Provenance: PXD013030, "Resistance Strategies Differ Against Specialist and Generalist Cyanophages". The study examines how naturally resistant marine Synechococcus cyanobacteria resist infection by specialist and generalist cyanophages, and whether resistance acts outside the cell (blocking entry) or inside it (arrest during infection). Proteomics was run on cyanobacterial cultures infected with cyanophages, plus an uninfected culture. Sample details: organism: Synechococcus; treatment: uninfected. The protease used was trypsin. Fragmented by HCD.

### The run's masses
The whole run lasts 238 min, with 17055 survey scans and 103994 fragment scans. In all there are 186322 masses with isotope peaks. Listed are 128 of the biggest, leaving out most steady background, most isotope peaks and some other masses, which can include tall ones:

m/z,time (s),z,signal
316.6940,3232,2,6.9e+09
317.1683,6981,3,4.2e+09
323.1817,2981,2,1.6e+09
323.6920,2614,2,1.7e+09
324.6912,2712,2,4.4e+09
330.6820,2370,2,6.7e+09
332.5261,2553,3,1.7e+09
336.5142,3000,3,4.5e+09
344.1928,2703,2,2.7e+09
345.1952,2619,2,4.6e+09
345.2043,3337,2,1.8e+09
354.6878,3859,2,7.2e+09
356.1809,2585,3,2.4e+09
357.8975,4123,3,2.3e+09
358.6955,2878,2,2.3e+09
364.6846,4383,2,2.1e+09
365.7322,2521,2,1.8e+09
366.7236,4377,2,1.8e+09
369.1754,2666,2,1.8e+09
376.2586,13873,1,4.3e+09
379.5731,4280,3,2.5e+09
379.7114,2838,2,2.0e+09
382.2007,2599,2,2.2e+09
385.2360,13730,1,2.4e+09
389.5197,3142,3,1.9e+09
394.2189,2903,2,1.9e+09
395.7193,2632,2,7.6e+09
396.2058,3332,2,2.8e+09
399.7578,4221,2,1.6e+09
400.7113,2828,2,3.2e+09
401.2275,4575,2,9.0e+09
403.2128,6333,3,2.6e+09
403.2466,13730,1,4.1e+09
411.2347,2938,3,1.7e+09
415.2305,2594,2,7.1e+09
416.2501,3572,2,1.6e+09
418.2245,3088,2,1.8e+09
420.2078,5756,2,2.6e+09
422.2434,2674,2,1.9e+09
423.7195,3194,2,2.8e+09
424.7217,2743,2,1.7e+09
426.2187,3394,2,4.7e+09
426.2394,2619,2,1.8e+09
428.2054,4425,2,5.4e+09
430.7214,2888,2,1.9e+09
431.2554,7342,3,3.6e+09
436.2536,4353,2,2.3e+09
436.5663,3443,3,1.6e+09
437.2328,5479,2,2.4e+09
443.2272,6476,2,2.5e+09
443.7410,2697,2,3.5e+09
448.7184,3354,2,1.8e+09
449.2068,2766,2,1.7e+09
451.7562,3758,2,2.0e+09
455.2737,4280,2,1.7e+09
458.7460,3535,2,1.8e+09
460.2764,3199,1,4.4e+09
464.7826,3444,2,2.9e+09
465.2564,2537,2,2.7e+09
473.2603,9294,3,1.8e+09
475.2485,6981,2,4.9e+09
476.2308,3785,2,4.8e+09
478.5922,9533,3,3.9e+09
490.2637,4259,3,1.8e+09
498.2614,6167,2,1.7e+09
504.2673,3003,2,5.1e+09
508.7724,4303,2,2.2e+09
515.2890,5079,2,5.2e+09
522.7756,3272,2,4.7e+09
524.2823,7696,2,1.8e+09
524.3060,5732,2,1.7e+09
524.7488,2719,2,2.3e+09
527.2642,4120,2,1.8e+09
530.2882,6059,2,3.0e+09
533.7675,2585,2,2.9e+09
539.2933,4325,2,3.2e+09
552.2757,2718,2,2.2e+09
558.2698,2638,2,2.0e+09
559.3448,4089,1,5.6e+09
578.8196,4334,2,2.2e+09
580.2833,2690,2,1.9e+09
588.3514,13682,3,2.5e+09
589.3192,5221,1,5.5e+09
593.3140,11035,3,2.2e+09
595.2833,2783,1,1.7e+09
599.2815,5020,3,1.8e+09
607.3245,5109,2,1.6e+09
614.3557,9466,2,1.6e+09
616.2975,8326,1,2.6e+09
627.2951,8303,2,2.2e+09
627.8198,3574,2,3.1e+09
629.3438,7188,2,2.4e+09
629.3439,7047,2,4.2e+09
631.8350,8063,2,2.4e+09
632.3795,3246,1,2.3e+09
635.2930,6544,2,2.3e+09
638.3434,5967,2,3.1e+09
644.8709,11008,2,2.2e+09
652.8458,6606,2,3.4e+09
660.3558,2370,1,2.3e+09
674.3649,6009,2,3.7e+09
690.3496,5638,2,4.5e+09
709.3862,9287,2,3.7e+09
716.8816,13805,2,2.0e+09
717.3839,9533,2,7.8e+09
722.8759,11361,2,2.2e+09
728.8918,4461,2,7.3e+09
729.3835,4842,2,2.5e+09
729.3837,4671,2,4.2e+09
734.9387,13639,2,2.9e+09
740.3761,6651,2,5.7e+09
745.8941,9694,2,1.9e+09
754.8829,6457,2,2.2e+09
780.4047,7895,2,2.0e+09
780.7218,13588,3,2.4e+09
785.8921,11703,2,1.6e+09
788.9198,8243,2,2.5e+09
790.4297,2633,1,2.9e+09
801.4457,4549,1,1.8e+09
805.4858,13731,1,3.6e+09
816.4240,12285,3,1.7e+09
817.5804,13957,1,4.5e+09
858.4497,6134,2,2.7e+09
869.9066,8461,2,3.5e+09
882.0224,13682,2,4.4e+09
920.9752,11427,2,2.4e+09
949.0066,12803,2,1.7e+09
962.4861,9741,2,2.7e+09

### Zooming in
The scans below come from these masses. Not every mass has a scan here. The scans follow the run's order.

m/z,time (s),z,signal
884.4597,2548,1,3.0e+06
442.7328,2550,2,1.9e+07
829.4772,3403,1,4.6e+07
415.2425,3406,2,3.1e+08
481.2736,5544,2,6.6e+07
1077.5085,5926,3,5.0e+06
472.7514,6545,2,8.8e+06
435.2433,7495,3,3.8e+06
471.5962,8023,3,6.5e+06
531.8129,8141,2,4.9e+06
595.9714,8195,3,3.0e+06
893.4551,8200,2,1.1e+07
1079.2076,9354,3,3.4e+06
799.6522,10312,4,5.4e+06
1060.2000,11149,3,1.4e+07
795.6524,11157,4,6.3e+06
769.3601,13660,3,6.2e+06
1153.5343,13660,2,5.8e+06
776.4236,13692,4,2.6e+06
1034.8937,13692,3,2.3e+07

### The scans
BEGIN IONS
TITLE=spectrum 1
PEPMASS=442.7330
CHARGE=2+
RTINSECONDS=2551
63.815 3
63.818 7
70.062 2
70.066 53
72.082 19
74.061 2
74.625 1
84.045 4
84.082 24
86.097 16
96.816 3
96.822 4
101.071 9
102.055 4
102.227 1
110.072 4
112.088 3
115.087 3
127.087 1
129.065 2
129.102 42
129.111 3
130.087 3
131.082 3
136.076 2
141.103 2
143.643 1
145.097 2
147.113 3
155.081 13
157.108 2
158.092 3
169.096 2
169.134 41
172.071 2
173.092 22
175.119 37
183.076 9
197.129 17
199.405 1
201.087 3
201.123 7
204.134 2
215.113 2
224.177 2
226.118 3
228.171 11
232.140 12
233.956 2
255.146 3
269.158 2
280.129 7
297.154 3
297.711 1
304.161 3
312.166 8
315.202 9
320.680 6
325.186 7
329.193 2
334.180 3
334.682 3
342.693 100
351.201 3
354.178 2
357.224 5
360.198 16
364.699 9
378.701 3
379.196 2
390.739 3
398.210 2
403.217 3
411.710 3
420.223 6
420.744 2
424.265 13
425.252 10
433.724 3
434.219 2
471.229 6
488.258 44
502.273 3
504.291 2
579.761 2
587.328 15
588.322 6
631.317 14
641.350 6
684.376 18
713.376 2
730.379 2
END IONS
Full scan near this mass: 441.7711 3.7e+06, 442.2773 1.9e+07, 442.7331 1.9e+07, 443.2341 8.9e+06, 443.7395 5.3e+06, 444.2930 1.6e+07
Rank 1: EAPVQQGR - confident, 99%
Ion assignments:
mz,ion
70.066,imm. P
72.082,imm. V
84.045,imm. E-H2O
101.071,imm. Q
102.055,a1+
112.088,imm. R-NH3
141.103,internal-AP-CO
157.108,y1-H2O+
158.092,y1-NH3+
169.096,internal-AP
169.134,internal-PV-CO
173.092,a2+
175.119,y1+
183.076,b2-H2O+
197.129,internal-PV
201.087,b2+
215.113,y2-NH3+
232.140,y2+
280.129,b3-H2O+
325.186,internal-PVQ
334.180,y6-NH3++
342.693,y6++
360.198,y3+
379.196,b4-H2O+
433.724,precursor-H2O++
434.219,precursor-NH3++
471.229,y4-NH3+
488.258,y4+
587.328,y5+
684.376,y6+

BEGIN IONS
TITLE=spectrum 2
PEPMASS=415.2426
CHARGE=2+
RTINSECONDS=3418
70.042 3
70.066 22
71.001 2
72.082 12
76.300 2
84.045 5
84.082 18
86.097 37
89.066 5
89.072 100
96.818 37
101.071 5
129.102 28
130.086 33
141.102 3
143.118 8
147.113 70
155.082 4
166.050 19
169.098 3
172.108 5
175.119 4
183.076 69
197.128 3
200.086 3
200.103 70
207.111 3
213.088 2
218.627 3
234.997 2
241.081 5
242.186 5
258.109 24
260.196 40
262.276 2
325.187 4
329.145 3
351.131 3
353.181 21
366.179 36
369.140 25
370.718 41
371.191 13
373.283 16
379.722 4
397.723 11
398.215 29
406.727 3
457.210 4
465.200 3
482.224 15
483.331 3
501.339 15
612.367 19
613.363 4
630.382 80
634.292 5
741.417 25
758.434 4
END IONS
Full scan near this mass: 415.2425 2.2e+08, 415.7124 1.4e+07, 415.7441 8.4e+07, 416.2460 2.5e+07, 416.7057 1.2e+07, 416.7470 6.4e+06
Rank 1: AQEQLLK - confident, 99%
Ion assignments:
mz,ion
84.045,imm. E-H2O
84.082,imm. K-NH3
86.097,imm. L/I
101.071,imm. Q
129.102,y1-H2O+
130.086,y1-NH3+
147.113,y1+
172.108,a2+
183.076,b2-NH3+
200.103,b2+
242.186,y2-H2O+
258.109,internal-QE
260.196,y2+
329.145,b3+
353.181,internal-EQL-H2O
370.718,y6-H2O++
371.191,internal-EQL
373.283,y3+
379.722,y6++
406.727,precursor-NH3++
483.331,y4-H2O+
501.339,y4+
612.367,y5-H2O+
630.382,y5+
741.417,y6-NH3+
758.434,y6+

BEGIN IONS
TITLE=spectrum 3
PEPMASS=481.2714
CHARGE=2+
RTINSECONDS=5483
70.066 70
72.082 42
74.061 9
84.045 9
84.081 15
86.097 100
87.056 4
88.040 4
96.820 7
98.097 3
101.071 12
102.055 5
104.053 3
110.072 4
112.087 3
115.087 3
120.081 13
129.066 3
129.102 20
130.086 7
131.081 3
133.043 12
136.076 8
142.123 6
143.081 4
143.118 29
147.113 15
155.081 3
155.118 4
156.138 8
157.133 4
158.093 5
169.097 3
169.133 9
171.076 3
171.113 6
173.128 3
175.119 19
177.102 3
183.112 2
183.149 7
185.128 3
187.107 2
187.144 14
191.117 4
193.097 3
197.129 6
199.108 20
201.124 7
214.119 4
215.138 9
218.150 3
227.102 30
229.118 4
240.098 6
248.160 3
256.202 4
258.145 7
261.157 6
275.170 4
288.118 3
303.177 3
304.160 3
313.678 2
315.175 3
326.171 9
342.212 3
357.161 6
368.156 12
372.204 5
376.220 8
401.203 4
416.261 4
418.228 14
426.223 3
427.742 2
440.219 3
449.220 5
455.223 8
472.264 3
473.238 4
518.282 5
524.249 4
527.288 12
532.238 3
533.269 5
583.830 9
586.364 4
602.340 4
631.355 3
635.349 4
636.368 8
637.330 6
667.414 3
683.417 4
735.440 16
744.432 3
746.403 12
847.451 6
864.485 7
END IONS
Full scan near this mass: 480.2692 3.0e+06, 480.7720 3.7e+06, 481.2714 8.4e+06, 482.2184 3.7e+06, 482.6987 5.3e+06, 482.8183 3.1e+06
Rank 1: PEVFLTQK - confident, 99%
Ion assignments:
mz,ion
70.066,imm. P
72.082,imm. V
74.061,imm. T
84.045,imm. E-H2O
84.081,imm. K-NH3
86.097,imm. L/I
101.071,imm. Q
102.055,imm. E
120.081,imm. F
129.102,y1-H2O+
130.086,y1-NH3+
147.113,y1+
187.144,internal-LT-CO
197.129,internal-LT-H2O
199.108,a2+
201.124,internal-EV-CO
215.138,internal-LT
227.102,b2+
229.118,internal-EV
258.145,y2-NH3+
275.170,y2+
326.171,b3+
376.220,y3+
455.223,b4-H2O+
472.264,precursor-H2O++
473.238,b4+
636.368,y5+
735.440,y6+
847.451,y7-NH3+
864.485,y7+

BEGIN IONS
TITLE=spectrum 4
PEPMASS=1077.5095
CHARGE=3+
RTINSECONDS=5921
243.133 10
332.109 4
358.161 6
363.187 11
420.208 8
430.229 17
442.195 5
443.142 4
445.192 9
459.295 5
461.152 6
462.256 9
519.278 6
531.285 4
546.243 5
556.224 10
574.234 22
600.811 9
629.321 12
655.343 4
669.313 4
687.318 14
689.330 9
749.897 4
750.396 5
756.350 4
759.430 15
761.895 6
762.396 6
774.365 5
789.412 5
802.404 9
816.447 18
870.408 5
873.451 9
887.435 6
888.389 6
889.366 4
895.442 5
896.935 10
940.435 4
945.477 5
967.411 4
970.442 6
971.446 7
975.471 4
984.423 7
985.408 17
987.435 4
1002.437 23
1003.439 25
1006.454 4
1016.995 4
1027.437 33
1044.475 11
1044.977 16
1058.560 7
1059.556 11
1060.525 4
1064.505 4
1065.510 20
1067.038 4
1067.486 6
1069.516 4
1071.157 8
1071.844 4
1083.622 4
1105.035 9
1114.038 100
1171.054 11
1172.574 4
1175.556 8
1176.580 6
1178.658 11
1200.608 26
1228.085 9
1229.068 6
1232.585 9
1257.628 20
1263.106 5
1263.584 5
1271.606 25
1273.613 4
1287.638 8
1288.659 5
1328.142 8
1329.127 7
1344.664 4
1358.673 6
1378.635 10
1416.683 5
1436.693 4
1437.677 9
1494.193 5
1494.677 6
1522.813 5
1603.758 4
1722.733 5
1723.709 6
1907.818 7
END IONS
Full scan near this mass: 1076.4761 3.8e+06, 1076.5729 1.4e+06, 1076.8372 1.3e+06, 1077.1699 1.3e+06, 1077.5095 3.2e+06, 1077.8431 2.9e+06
Rank 1: IEDSEISNNPRGSTKEDASPSEQPTVVSEK - leaning, 75%
Ion assignments:
mz,ion
243.133,b2+
332.109,internal-EDS
358.161,b3+
363.187,y3+
442.195,internal-PSEQ
445.192,b4+
461.152,internal-EDSE
462.256,y4+
546.243,a5+
556.224,b5-H2O+
574.234,b5+
600.811,y11++
669.313,b6-H2O+
687.318,b6+
756.350,b7-H2O+
759.430,y7+
870.408,b16-H2O++
888.389,b8+
984.423,b9-H2O+
985.408,b9-NH3+
1002.437,b9+
1003.439,b9+ isotope
1064.505,b20++
1071.844,precursor-NH3+++
1200.608,y11+
1287.638,y12+
1358.673,y13+

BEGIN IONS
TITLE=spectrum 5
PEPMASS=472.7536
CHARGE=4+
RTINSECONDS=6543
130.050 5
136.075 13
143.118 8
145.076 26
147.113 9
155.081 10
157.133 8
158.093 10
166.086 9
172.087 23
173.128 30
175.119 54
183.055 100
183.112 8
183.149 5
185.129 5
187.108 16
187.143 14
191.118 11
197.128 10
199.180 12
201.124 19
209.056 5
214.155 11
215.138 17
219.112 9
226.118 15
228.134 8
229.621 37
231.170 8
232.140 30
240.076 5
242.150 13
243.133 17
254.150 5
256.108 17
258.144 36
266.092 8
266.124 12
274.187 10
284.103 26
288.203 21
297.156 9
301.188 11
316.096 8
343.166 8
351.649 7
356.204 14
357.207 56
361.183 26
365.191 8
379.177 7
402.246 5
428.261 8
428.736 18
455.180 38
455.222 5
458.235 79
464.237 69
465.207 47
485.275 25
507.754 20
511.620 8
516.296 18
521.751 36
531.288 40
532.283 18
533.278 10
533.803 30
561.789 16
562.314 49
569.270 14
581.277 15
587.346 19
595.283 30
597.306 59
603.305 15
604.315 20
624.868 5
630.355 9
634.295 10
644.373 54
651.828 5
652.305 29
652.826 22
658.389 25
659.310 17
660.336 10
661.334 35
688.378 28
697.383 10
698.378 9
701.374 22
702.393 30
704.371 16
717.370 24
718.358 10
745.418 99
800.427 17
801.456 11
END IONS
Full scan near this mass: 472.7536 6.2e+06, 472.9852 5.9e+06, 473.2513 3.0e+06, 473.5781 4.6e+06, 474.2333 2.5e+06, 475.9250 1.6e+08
Rank 1: not identified

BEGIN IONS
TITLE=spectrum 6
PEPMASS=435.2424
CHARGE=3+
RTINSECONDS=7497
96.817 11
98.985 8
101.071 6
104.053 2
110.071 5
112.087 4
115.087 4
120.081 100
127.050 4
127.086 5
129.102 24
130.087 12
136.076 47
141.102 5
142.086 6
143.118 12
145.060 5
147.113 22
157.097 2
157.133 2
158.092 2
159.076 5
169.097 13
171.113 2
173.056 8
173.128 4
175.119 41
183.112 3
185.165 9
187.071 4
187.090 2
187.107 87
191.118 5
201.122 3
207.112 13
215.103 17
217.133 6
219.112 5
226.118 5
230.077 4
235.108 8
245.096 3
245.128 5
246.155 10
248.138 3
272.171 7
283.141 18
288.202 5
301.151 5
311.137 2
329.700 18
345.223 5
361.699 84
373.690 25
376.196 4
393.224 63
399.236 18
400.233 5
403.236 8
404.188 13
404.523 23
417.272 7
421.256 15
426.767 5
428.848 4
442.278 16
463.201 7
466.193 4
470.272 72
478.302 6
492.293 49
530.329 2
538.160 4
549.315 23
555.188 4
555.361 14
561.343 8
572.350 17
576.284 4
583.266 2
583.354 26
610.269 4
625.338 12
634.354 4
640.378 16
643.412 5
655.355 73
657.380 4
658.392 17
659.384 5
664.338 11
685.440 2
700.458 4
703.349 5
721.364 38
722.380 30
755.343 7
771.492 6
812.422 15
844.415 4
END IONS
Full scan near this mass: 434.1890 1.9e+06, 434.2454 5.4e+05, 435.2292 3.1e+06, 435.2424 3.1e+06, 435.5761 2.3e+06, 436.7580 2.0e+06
Rank 1: RLEALGN[Deamidated]GVFAR - confident, 99%
Ion assignments:
mz,ion
112.087,imm. R-NH3
120.081,imm. F
127.086,b2-NH3++
158.092,y1-NH3+
175.119,y1+
191.118,b3-H2O++
230.077,internal-GN[Deamidated]G
246.155,y2+
376.196,y3-NH3+
393.224,y3+
399.236,b3+
442.278,a4+
470.272,b4+
492.293,y4+
549.315,y5+
555.361,a5+
583.354,b5+
640.378,b6+
664.338,y6+
721.364,y7+
812.422,b8+

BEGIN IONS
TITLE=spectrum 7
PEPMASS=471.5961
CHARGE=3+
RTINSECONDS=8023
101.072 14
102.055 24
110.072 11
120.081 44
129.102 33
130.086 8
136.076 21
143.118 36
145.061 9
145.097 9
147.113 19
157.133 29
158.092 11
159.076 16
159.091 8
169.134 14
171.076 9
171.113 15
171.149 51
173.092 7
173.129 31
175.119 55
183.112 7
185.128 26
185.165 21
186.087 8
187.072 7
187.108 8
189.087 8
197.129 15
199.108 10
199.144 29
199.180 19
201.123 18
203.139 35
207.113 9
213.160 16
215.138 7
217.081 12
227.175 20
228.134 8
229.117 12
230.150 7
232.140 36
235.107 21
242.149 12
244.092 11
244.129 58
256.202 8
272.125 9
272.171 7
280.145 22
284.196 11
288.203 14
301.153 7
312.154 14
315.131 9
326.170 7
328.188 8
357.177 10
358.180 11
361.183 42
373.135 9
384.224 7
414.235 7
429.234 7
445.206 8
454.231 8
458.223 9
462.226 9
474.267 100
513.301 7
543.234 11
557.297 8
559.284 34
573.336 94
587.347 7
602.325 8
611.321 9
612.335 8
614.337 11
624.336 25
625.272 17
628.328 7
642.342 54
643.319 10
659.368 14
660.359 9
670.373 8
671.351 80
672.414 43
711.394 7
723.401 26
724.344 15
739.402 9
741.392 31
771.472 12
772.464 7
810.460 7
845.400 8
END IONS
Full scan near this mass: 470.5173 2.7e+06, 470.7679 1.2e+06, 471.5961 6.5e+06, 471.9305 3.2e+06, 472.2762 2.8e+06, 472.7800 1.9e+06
Rank 1: VVANEEVVVLEGR - confident, 99%
Ion assignments:
mz,ion
102.055,imm. E
158.092,y1-NH3+
171.149,a2+
175.119,y1+
199.144,b2+
232.140,y2+
315.131,internal-ANE
328.188,internal-EVV
361.183,y3+
373.135,internal-NEE
384.224,b4+
474.267,y4+
573.336,y5+
771.472,y7+

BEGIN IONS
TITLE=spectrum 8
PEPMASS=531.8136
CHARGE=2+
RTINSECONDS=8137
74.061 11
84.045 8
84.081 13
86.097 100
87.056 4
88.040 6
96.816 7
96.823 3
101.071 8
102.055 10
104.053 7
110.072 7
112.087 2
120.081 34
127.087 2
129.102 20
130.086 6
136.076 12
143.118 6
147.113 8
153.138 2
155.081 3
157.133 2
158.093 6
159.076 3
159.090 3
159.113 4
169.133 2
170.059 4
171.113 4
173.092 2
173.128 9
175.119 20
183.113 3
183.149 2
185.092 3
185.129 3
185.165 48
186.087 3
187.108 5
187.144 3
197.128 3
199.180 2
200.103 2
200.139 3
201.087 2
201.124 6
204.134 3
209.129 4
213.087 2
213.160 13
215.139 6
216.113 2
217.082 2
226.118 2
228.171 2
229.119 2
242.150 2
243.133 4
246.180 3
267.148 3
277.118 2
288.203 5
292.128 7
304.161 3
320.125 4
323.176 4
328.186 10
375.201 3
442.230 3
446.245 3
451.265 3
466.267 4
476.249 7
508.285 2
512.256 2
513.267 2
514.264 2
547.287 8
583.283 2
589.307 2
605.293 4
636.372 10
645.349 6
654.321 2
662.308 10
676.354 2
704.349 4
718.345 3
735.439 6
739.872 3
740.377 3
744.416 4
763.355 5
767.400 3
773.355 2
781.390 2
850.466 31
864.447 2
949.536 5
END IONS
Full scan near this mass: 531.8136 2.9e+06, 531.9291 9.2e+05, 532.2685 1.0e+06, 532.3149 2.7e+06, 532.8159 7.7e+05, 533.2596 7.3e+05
Rank 1: LVDVGLGYVK - confident, 99%
Ion assignments:
mz,ion
84.081,imm. K-NH3
86.097,imm. L/I
88.040,imm. D
129.102,y1-H2O+
130.086,y1-NH3+
136.076,imm. Y
147.113,y1+
185.165,a2+
213.160,b2+
228.171,y2-H2O+
246.180,y2+
328.186,b3+
466.267,y4+
636.372,y6+
735.439,y7+
850.466,y8+
949.536,y9+

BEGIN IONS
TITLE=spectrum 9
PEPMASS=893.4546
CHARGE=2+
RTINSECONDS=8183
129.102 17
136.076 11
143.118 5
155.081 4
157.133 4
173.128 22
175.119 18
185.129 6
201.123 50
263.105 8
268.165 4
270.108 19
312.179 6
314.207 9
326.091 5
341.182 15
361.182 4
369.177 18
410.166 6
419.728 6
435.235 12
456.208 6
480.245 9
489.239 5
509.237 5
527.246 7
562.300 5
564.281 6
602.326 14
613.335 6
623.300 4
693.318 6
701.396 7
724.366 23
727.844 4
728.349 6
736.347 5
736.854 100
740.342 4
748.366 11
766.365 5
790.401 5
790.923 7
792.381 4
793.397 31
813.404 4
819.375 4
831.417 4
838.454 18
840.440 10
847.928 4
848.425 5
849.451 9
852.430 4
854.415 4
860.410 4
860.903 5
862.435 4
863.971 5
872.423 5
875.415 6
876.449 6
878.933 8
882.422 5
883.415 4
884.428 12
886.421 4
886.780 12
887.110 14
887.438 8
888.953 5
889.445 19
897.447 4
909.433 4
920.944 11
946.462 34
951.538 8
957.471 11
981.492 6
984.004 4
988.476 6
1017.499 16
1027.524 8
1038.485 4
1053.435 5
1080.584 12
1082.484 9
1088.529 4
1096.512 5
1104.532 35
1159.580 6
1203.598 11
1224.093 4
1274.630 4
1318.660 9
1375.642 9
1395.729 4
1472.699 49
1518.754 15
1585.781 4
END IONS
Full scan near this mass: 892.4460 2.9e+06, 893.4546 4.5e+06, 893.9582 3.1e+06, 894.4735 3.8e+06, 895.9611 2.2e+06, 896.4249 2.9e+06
Rank 1: TVLPGDVSAGPVEEPYR - confident, 99%
Ion assignments:
mz,ion
136.076,imm. Y
155.081,internal-PG
173.128,a2+
175.119,y1+
201.123,b2+
268.165,internal-LPG
270.108,internal-PGD
314.207,b3+
369.177,internal-PGDV
435.235,y3+
456.208,internal-PGDVS
527.246,internal-PGDVSA
564.281,y4+
693.318,y5+
727.844,y14-H2O++
728.349,y14-H2O++ isotope
736.854,y14++
792.381,y6+
793.397,y15++
840.440,b9+
872.423,y7-NH3+
889.445,y7+
946.462,y8+
1017.499,y9+
1104.532,y10+
1203.598,y11+
1375.642,y13+
1472.699,y14+
1585.781,y15+

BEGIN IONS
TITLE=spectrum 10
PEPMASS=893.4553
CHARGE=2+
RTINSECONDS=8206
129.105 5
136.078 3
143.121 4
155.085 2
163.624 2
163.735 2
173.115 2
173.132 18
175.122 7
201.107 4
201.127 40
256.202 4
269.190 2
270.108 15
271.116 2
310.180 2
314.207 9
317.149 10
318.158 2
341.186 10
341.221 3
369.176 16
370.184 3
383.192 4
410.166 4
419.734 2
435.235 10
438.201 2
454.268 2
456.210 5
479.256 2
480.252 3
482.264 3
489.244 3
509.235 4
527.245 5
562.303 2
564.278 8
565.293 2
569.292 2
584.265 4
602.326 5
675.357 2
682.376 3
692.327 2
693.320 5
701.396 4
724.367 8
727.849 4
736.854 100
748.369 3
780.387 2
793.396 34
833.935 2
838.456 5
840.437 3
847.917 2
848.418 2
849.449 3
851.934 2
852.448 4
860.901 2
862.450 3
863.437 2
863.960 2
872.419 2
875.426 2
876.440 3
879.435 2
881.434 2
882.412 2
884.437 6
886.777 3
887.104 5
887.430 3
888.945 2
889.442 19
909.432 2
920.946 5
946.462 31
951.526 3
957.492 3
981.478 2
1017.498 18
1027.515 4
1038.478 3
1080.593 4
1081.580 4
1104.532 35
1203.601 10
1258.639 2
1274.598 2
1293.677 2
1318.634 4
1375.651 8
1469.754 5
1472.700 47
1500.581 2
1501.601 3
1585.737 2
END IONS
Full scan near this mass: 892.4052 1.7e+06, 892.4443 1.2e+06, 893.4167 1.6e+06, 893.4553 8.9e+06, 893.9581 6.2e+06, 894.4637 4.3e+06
The same precursor as scan 9 and at about the same time. Recurring here: scan 9's y8+, y9+, y10+, y11+, y13+, y14+, y14++ and y15++.
Rank 1: TVLPGDVSAGPVEEPYR - confident, 99%
Ion assignments:
mz,ion
270.108,internal-PGD
314.207,b3+
369.176,internal-PGDV
383.192,internal-LPGD
435.235,y3+
456.210,internal-PGDVS
527.245,internal-PGDVSA
564.278,y4+
565.293,b6-H2O+
682.376,b7+
693.320,y5+
727.849,y14-H2O++
736.854,y14++
793.396,y15++
872.419,y7-NH3+
889.442,y7+
946.462,y8+
1017.498,y9+
1104.532,y10+
1203.601,y11+
1318.634,y12+
1375.651,y13+
1472.700,y14+

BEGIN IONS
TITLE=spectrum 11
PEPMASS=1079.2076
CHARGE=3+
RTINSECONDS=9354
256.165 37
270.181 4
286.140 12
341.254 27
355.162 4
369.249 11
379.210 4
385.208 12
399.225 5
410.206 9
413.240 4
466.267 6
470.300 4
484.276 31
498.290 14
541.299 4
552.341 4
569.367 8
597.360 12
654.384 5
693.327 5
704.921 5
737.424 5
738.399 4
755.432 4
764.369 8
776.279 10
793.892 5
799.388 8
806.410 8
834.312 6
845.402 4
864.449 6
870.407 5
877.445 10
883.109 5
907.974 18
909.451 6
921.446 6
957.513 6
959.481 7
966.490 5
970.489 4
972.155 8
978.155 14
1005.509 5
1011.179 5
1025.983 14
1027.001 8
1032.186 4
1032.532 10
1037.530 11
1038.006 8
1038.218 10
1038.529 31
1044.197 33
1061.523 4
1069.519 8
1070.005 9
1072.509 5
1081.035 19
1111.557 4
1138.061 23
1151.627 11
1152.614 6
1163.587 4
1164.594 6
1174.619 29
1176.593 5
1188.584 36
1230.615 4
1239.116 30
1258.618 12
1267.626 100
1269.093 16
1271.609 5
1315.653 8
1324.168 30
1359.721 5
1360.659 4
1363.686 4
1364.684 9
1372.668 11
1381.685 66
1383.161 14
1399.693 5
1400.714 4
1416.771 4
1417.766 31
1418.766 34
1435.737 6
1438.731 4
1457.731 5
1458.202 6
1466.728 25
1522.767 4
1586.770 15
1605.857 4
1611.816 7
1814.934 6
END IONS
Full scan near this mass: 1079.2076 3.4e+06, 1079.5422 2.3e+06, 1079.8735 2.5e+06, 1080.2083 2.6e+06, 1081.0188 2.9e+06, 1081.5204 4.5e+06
Rank 1: not identified

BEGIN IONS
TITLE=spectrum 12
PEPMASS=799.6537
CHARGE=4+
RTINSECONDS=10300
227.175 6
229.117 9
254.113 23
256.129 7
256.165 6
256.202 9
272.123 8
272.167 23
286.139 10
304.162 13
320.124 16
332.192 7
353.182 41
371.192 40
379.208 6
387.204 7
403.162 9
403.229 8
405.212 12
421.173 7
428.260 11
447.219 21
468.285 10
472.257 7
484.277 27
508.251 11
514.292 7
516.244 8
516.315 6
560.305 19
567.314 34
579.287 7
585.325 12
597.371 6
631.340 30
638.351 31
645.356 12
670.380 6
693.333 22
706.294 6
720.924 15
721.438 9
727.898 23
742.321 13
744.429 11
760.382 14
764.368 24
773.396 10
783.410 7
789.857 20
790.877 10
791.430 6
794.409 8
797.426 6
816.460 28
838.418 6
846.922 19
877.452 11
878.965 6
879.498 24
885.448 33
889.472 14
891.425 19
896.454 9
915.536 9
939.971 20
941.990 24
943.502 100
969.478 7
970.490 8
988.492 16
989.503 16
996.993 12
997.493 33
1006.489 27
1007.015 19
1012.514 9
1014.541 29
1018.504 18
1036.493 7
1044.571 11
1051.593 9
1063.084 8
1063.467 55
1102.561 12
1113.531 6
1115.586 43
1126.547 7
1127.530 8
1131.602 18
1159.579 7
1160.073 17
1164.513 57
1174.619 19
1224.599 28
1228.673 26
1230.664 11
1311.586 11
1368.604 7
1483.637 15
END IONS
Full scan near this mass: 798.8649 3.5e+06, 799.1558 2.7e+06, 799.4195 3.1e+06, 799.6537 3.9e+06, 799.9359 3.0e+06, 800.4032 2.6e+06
Rank 1: VVGIDLGTTNSC[Carbamidomethyl]VSVM[Oxidation]EGGKPTVIANAEGFR as its M+1 isotope - fairly confident, 85%
Ion assignments:
mz,ion
256.165,b3+
379.208,y3+
484.277,b5+
508.251,y4+
579.287,y5+
693.333,y6+
764.368,y7+
773.396,y15++
846.922,y16++
877.452,y8+
896.454,y17++
939.971,y18++
989.503,y19++
1159.579,b23++
1160.073,b23++ isotope
1174.619,y11+

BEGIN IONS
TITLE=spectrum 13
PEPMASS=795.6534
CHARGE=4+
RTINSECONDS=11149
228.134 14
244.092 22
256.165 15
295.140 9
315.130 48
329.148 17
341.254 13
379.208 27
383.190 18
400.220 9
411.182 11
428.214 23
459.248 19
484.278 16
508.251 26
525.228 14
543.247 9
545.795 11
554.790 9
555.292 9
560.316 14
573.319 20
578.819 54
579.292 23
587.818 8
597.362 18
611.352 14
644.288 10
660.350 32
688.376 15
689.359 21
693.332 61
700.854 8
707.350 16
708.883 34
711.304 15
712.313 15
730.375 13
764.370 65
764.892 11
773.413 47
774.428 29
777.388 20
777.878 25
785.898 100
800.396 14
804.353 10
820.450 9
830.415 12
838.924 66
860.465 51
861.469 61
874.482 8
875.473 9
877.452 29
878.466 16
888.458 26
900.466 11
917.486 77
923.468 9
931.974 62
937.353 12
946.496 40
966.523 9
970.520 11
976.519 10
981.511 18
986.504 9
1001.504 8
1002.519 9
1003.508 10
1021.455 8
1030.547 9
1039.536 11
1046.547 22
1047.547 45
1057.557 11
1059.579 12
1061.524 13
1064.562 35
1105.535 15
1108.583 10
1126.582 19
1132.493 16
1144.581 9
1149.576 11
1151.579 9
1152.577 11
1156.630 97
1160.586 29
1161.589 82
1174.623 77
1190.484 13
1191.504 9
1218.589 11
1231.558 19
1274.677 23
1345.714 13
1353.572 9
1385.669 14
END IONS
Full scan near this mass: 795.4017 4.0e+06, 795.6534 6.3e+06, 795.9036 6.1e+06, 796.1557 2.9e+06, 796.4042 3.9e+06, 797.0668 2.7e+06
Rank 1: VVGIDLGTTNSC[Carbamidomethyl]VSVMEGGKPTVIANAEGFR as its M+1 isotope - confident, 99%
Ion assignments:
mz,ion
244.092,internal-EGG
256.165,b3+
315.130,internal-NAE
379.208,y3+
484.278,b5+
508.251,y4+
579.292,y5+
587.818,y11++
597.362,b6+
693.332,y6+
708.883,y14++
764.370,y7+
764.892,y15-NH3++
773.413,y15++
830.415,y16-NH3++
838.924,y16++
877.452,y8+
888.458,y17++
923.468,y18-NH3++
931.974,y18++
970.520,b10+
976.519,y9+
981.511,y19++
1039.536,b11-H2O+
1057.557,b11+
1061.524,y20++
1151.579,b23++
1174.623,y11+
1385.669,b14-H2O+

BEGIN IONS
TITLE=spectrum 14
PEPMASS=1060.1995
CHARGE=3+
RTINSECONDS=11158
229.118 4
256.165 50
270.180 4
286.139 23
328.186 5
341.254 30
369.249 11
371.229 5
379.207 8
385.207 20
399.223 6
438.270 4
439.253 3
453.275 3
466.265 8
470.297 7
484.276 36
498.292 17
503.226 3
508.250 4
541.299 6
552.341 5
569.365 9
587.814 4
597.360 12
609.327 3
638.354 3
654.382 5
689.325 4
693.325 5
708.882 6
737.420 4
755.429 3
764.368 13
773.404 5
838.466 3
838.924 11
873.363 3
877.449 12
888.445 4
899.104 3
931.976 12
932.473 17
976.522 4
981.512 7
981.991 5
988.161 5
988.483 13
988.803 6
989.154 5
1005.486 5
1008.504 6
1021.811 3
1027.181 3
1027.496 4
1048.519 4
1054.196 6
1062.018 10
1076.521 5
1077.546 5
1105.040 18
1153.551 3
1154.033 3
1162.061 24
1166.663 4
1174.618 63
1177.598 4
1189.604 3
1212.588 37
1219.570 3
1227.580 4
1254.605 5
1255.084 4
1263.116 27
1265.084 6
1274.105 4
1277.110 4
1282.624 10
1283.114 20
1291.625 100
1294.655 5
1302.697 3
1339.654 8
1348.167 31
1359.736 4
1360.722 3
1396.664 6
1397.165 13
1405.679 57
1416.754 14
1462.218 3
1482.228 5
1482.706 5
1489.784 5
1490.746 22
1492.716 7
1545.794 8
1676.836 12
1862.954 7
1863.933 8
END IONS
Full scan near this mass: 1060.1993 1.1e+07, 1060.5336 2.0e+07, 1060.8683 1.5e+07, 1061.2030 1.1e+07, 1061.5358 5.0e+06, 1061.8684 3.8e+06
Rank 1: VVGIDLGTTNSC[Carbamidomethyl]VSVMEGGKPTVIANAEGFR - confident, 99%
Ion assignments:
mz,ion
229.118,internal-ID
256.165,b3+
270.180,internal-VGI
286.139,internal-GID
341.254,a4+
369.249,b4+
379.207,y3+
385.207,internal-VGID
399.223,internal-GIDL
466.265,b5-H2O+
484.276,b5+
508.250,y4+
569.365,a6+
587.814,y11++
597.360,b6+
654.382,b7+
693.325,y6+
708.882,y14++
737.420,b8-H2O+
755.429,b8+
764.368,y7+
773.404,y15++
838.466,b9-H2O+
838.924,y16++
877.449,y8+
888.445,y17++
931.976,y18++
932.473,y18++ isotope
976.522,y9+
981.512,y19++
1027.181,y30+++
1054.196,precursor-H2O+++
1105.040,y21++
1153.551,y22-NH3++
1162.061,y22++
1174.618,y11+
1212.588,y23++
1254.605,y24-NH3++
1263.116,y24++
1282.624,y25-H2O++
1283.114,y25-NH3++
1291.625,y25++
1302.697,y12+
1339.654,y26-NH3++
1348.167,y26++
1359.736,y13+
1396.664,y27-H2O++
1397.165,y27-NH3++
1405.679,y27++
1416.754,y14+
1462.218,y28++
1482.228,y29-NH3++
1490.746,y29++
1545.794,y15+
1676.836,y16+
1862.954,y18+

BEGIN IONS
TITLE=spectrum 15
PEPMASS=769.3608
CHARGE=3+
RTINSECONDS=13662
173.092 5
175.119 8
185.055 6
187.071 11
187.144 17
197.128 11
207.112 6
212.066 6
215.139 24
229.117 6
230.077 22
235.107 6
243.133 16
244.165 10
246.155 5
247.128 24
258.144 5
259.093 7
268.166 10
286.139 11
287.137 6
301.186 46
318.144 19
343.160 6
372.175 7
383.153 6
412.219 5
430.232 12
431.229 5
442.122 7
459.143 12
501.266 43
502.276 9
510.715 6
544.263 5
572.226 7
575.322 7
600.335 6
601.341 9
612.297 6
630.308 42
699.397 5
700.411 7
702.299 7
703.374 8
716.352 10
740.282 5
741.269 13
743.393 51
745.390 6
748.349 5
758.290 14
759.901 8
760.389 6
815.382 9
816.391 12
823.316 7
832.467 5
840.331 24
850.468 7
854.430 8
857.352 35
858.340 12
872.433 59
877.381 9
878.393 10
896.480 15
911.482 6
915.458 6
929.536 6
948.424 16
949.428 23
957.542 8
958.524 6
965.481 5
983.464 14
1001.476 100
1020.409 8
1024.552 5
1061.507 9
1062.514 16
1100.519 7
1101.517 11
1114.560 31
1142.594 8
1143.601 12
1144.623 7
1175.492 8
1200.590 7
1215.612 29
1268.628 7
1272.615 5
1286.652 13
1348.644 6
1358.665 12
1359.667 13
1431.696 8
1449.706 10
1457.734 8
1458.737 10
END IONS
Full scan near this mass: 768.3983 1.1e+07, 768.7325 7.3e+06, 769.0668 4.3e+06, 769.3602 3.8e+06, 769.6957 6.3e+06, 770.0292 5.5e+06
Rank 1: DNNDLDAVYATLEELEAEGPK - confident, 99%
Ion assignments:
mz,ion
173.092,internal-AT
187.071,internal-DA
187.144,internal-TL-CO
197.128,internal-TL-H2O
207.112,internal-YA-CO
212.066,b2-H2O+
215.139,internal-TL
229.117,internal-DL
230.077,b2+
235.107,internal-YA
243.133,internal-LE
244.165,y2+
259.093,internal-EE
286.139,internal-DAV
301.186,y3+
343.160,internal-NDL
372.175,internal-LEE
412.219,y4-H2O+
430.232,y4+
442.122,b4-NH3+
459.143,b4+
501.266,y5+
572.226,b5+
612.297,y6-H2O+
630.308,y6+
716.352,y13-H2O++
740.282,b7-H2O+
741.269,b7-NH3+
743.393,y7+
758.290,b7+
840.331,b8-NH3+
854.430,y8-H2O+
857.352,b8+
872.433,y8+
915.458,y17-H2O++
983.464,y9-H2O+
1001.476,y9+
1114.560,y10+
1175.492,b11-NH3+
1215.612,y11+
1268.628,y12-H2O+
1286.652,y12+
1431.696,y13-H2O+
1449.706,y13+

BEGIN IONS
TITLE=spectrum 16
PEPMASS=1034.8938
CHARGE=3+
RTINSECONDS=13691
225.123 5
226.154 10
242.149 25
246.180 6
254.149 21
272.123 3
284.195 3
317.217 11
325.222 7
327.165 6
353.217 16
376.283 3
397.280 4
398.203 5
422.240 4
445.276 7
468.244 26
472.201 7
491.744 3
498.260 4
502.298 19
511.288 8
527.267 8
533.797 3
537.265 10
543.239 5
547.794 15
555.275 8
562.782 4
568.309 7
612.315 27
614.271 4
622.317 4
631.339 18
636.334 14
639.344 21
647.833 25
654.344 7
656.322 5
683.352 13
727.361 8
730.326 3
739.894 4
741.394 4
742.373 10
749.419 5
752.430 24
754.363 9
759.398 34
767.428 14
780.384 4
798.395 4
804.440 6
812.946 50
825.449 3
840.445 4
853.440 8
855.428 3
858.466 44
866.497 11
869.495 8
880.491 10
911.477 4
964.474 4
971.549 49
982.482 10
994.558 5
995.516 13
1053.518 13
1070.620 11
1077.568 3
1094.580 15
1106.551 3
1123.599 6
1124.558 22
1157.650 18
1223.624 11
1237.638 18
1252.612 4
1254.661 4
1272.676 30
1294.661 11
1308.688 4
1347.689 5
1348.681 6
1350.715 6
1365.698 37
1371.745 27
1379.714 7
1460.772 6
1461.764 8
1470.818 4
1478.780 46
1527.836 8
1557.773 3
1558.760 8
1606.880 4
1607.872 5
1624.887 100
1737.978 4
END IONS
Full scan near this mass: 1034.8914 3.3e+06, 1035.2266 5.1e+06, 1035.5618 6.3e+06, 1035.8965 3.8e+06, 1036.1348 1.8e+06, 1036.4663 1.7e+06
Rank 1: LQPTQAIQDVEAALPGVVDSVLVQEGQAVK - confident, 99%
Ion assignments:
mz,ion
225.123,b2-NH3+
242.149,b2+
246.180,y2+
254.149,internal-PGV
272.123,internal-EAA
317.217,y3+
327.165,internal-QPT
353.217,internal-AALP
398.203,internal-PTQA
422.240,b4-H2O+
445.276,y4+
468.244,internal-PGVVD
472.201,internal-QDVE
502.298,y5+
511.288,internal-PTQAI
555.275,internal-PGVVDS
568.309,b5+
622.317,b6-NH3+
631.339,y6+
639.344,b6+
741.394,y7-H2O+
742.373,y7-NH3+
752.430,b7+
759.398,y7+
804.440,y16-NH3++
812.946,y16++
858.466,y8+
869.495,y17++
880.491,b8+
971.549,y9+
995.516,b9+
1070.620,y10+
1094.580,b10+
1157.650,y11+
1223.624,b11+
1254.661,y12-H2O+
1272.676,y12+
1294.661,b12+
1347.689,b13-H2O+
1348.681,b13-NH3+
1365.698,b13+
1371.745,y13+
1460.772,b14-H2O+
1461.764,b14-NH3+
1470.818,y14+
1478.780,b14+
1527.836,y15+
1606.880,y16-H2O+
1607.872,y16-NH3+
1624.887,y16+
1737.978,y17+

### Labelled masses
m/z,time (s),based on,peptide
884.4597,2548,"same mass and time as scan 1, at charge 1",EAPVQQGR
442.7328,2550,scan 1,EAPVQQGR
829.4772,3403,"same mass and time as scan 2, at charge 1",AQEQLLK
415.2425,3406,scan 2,AQEQLLK
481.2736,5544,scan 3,PEVFLTQK
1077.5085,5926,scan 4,IEDSEISNNPRGSTKEDASPSEQPTVVSEK (uncertain)
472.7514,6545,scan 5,unlabelled
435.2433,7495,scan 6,RLEALGN[Deamidated]GVFAR
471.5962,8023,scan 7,VVANEEVVVLEGR
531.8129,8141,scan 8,LVDVGLGYVK
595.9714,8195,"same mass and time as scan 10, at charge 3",TVLPGDVSAGPVEEPYR
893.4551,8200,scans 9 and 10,TVLPGDVSAGPVEEPYR
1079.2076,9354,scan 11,unlabelled
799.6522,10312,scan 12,VVGIDLGTTNSC[Carbamidomethyl]VSVM[Oxidation]EGGKPTVIANAEGFR as its M+1 isotope
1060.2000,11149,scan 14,VVGIDLGTTNSC[Carbamidomethyl]VSVMEGGKPTVIANAEGFR
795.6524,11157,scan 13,VVGIDLGTTNSC[Carbamidomethyl]VSVMEGGKPTVIANAEGFR as its M+1 isotope
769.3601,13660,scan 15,DNNDLDAVYATLEELEAEGPK
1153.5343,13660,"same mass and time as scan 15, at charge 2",DNNDLDAVYATLEELEAEGPK
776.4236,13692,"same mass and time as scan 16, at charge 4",LQPTQAIQDVEAALPGVVDSVLVQEGQAVK
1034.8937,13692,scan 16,LQPTQAIQDVEAALPGVVDSVLVQEGQAVK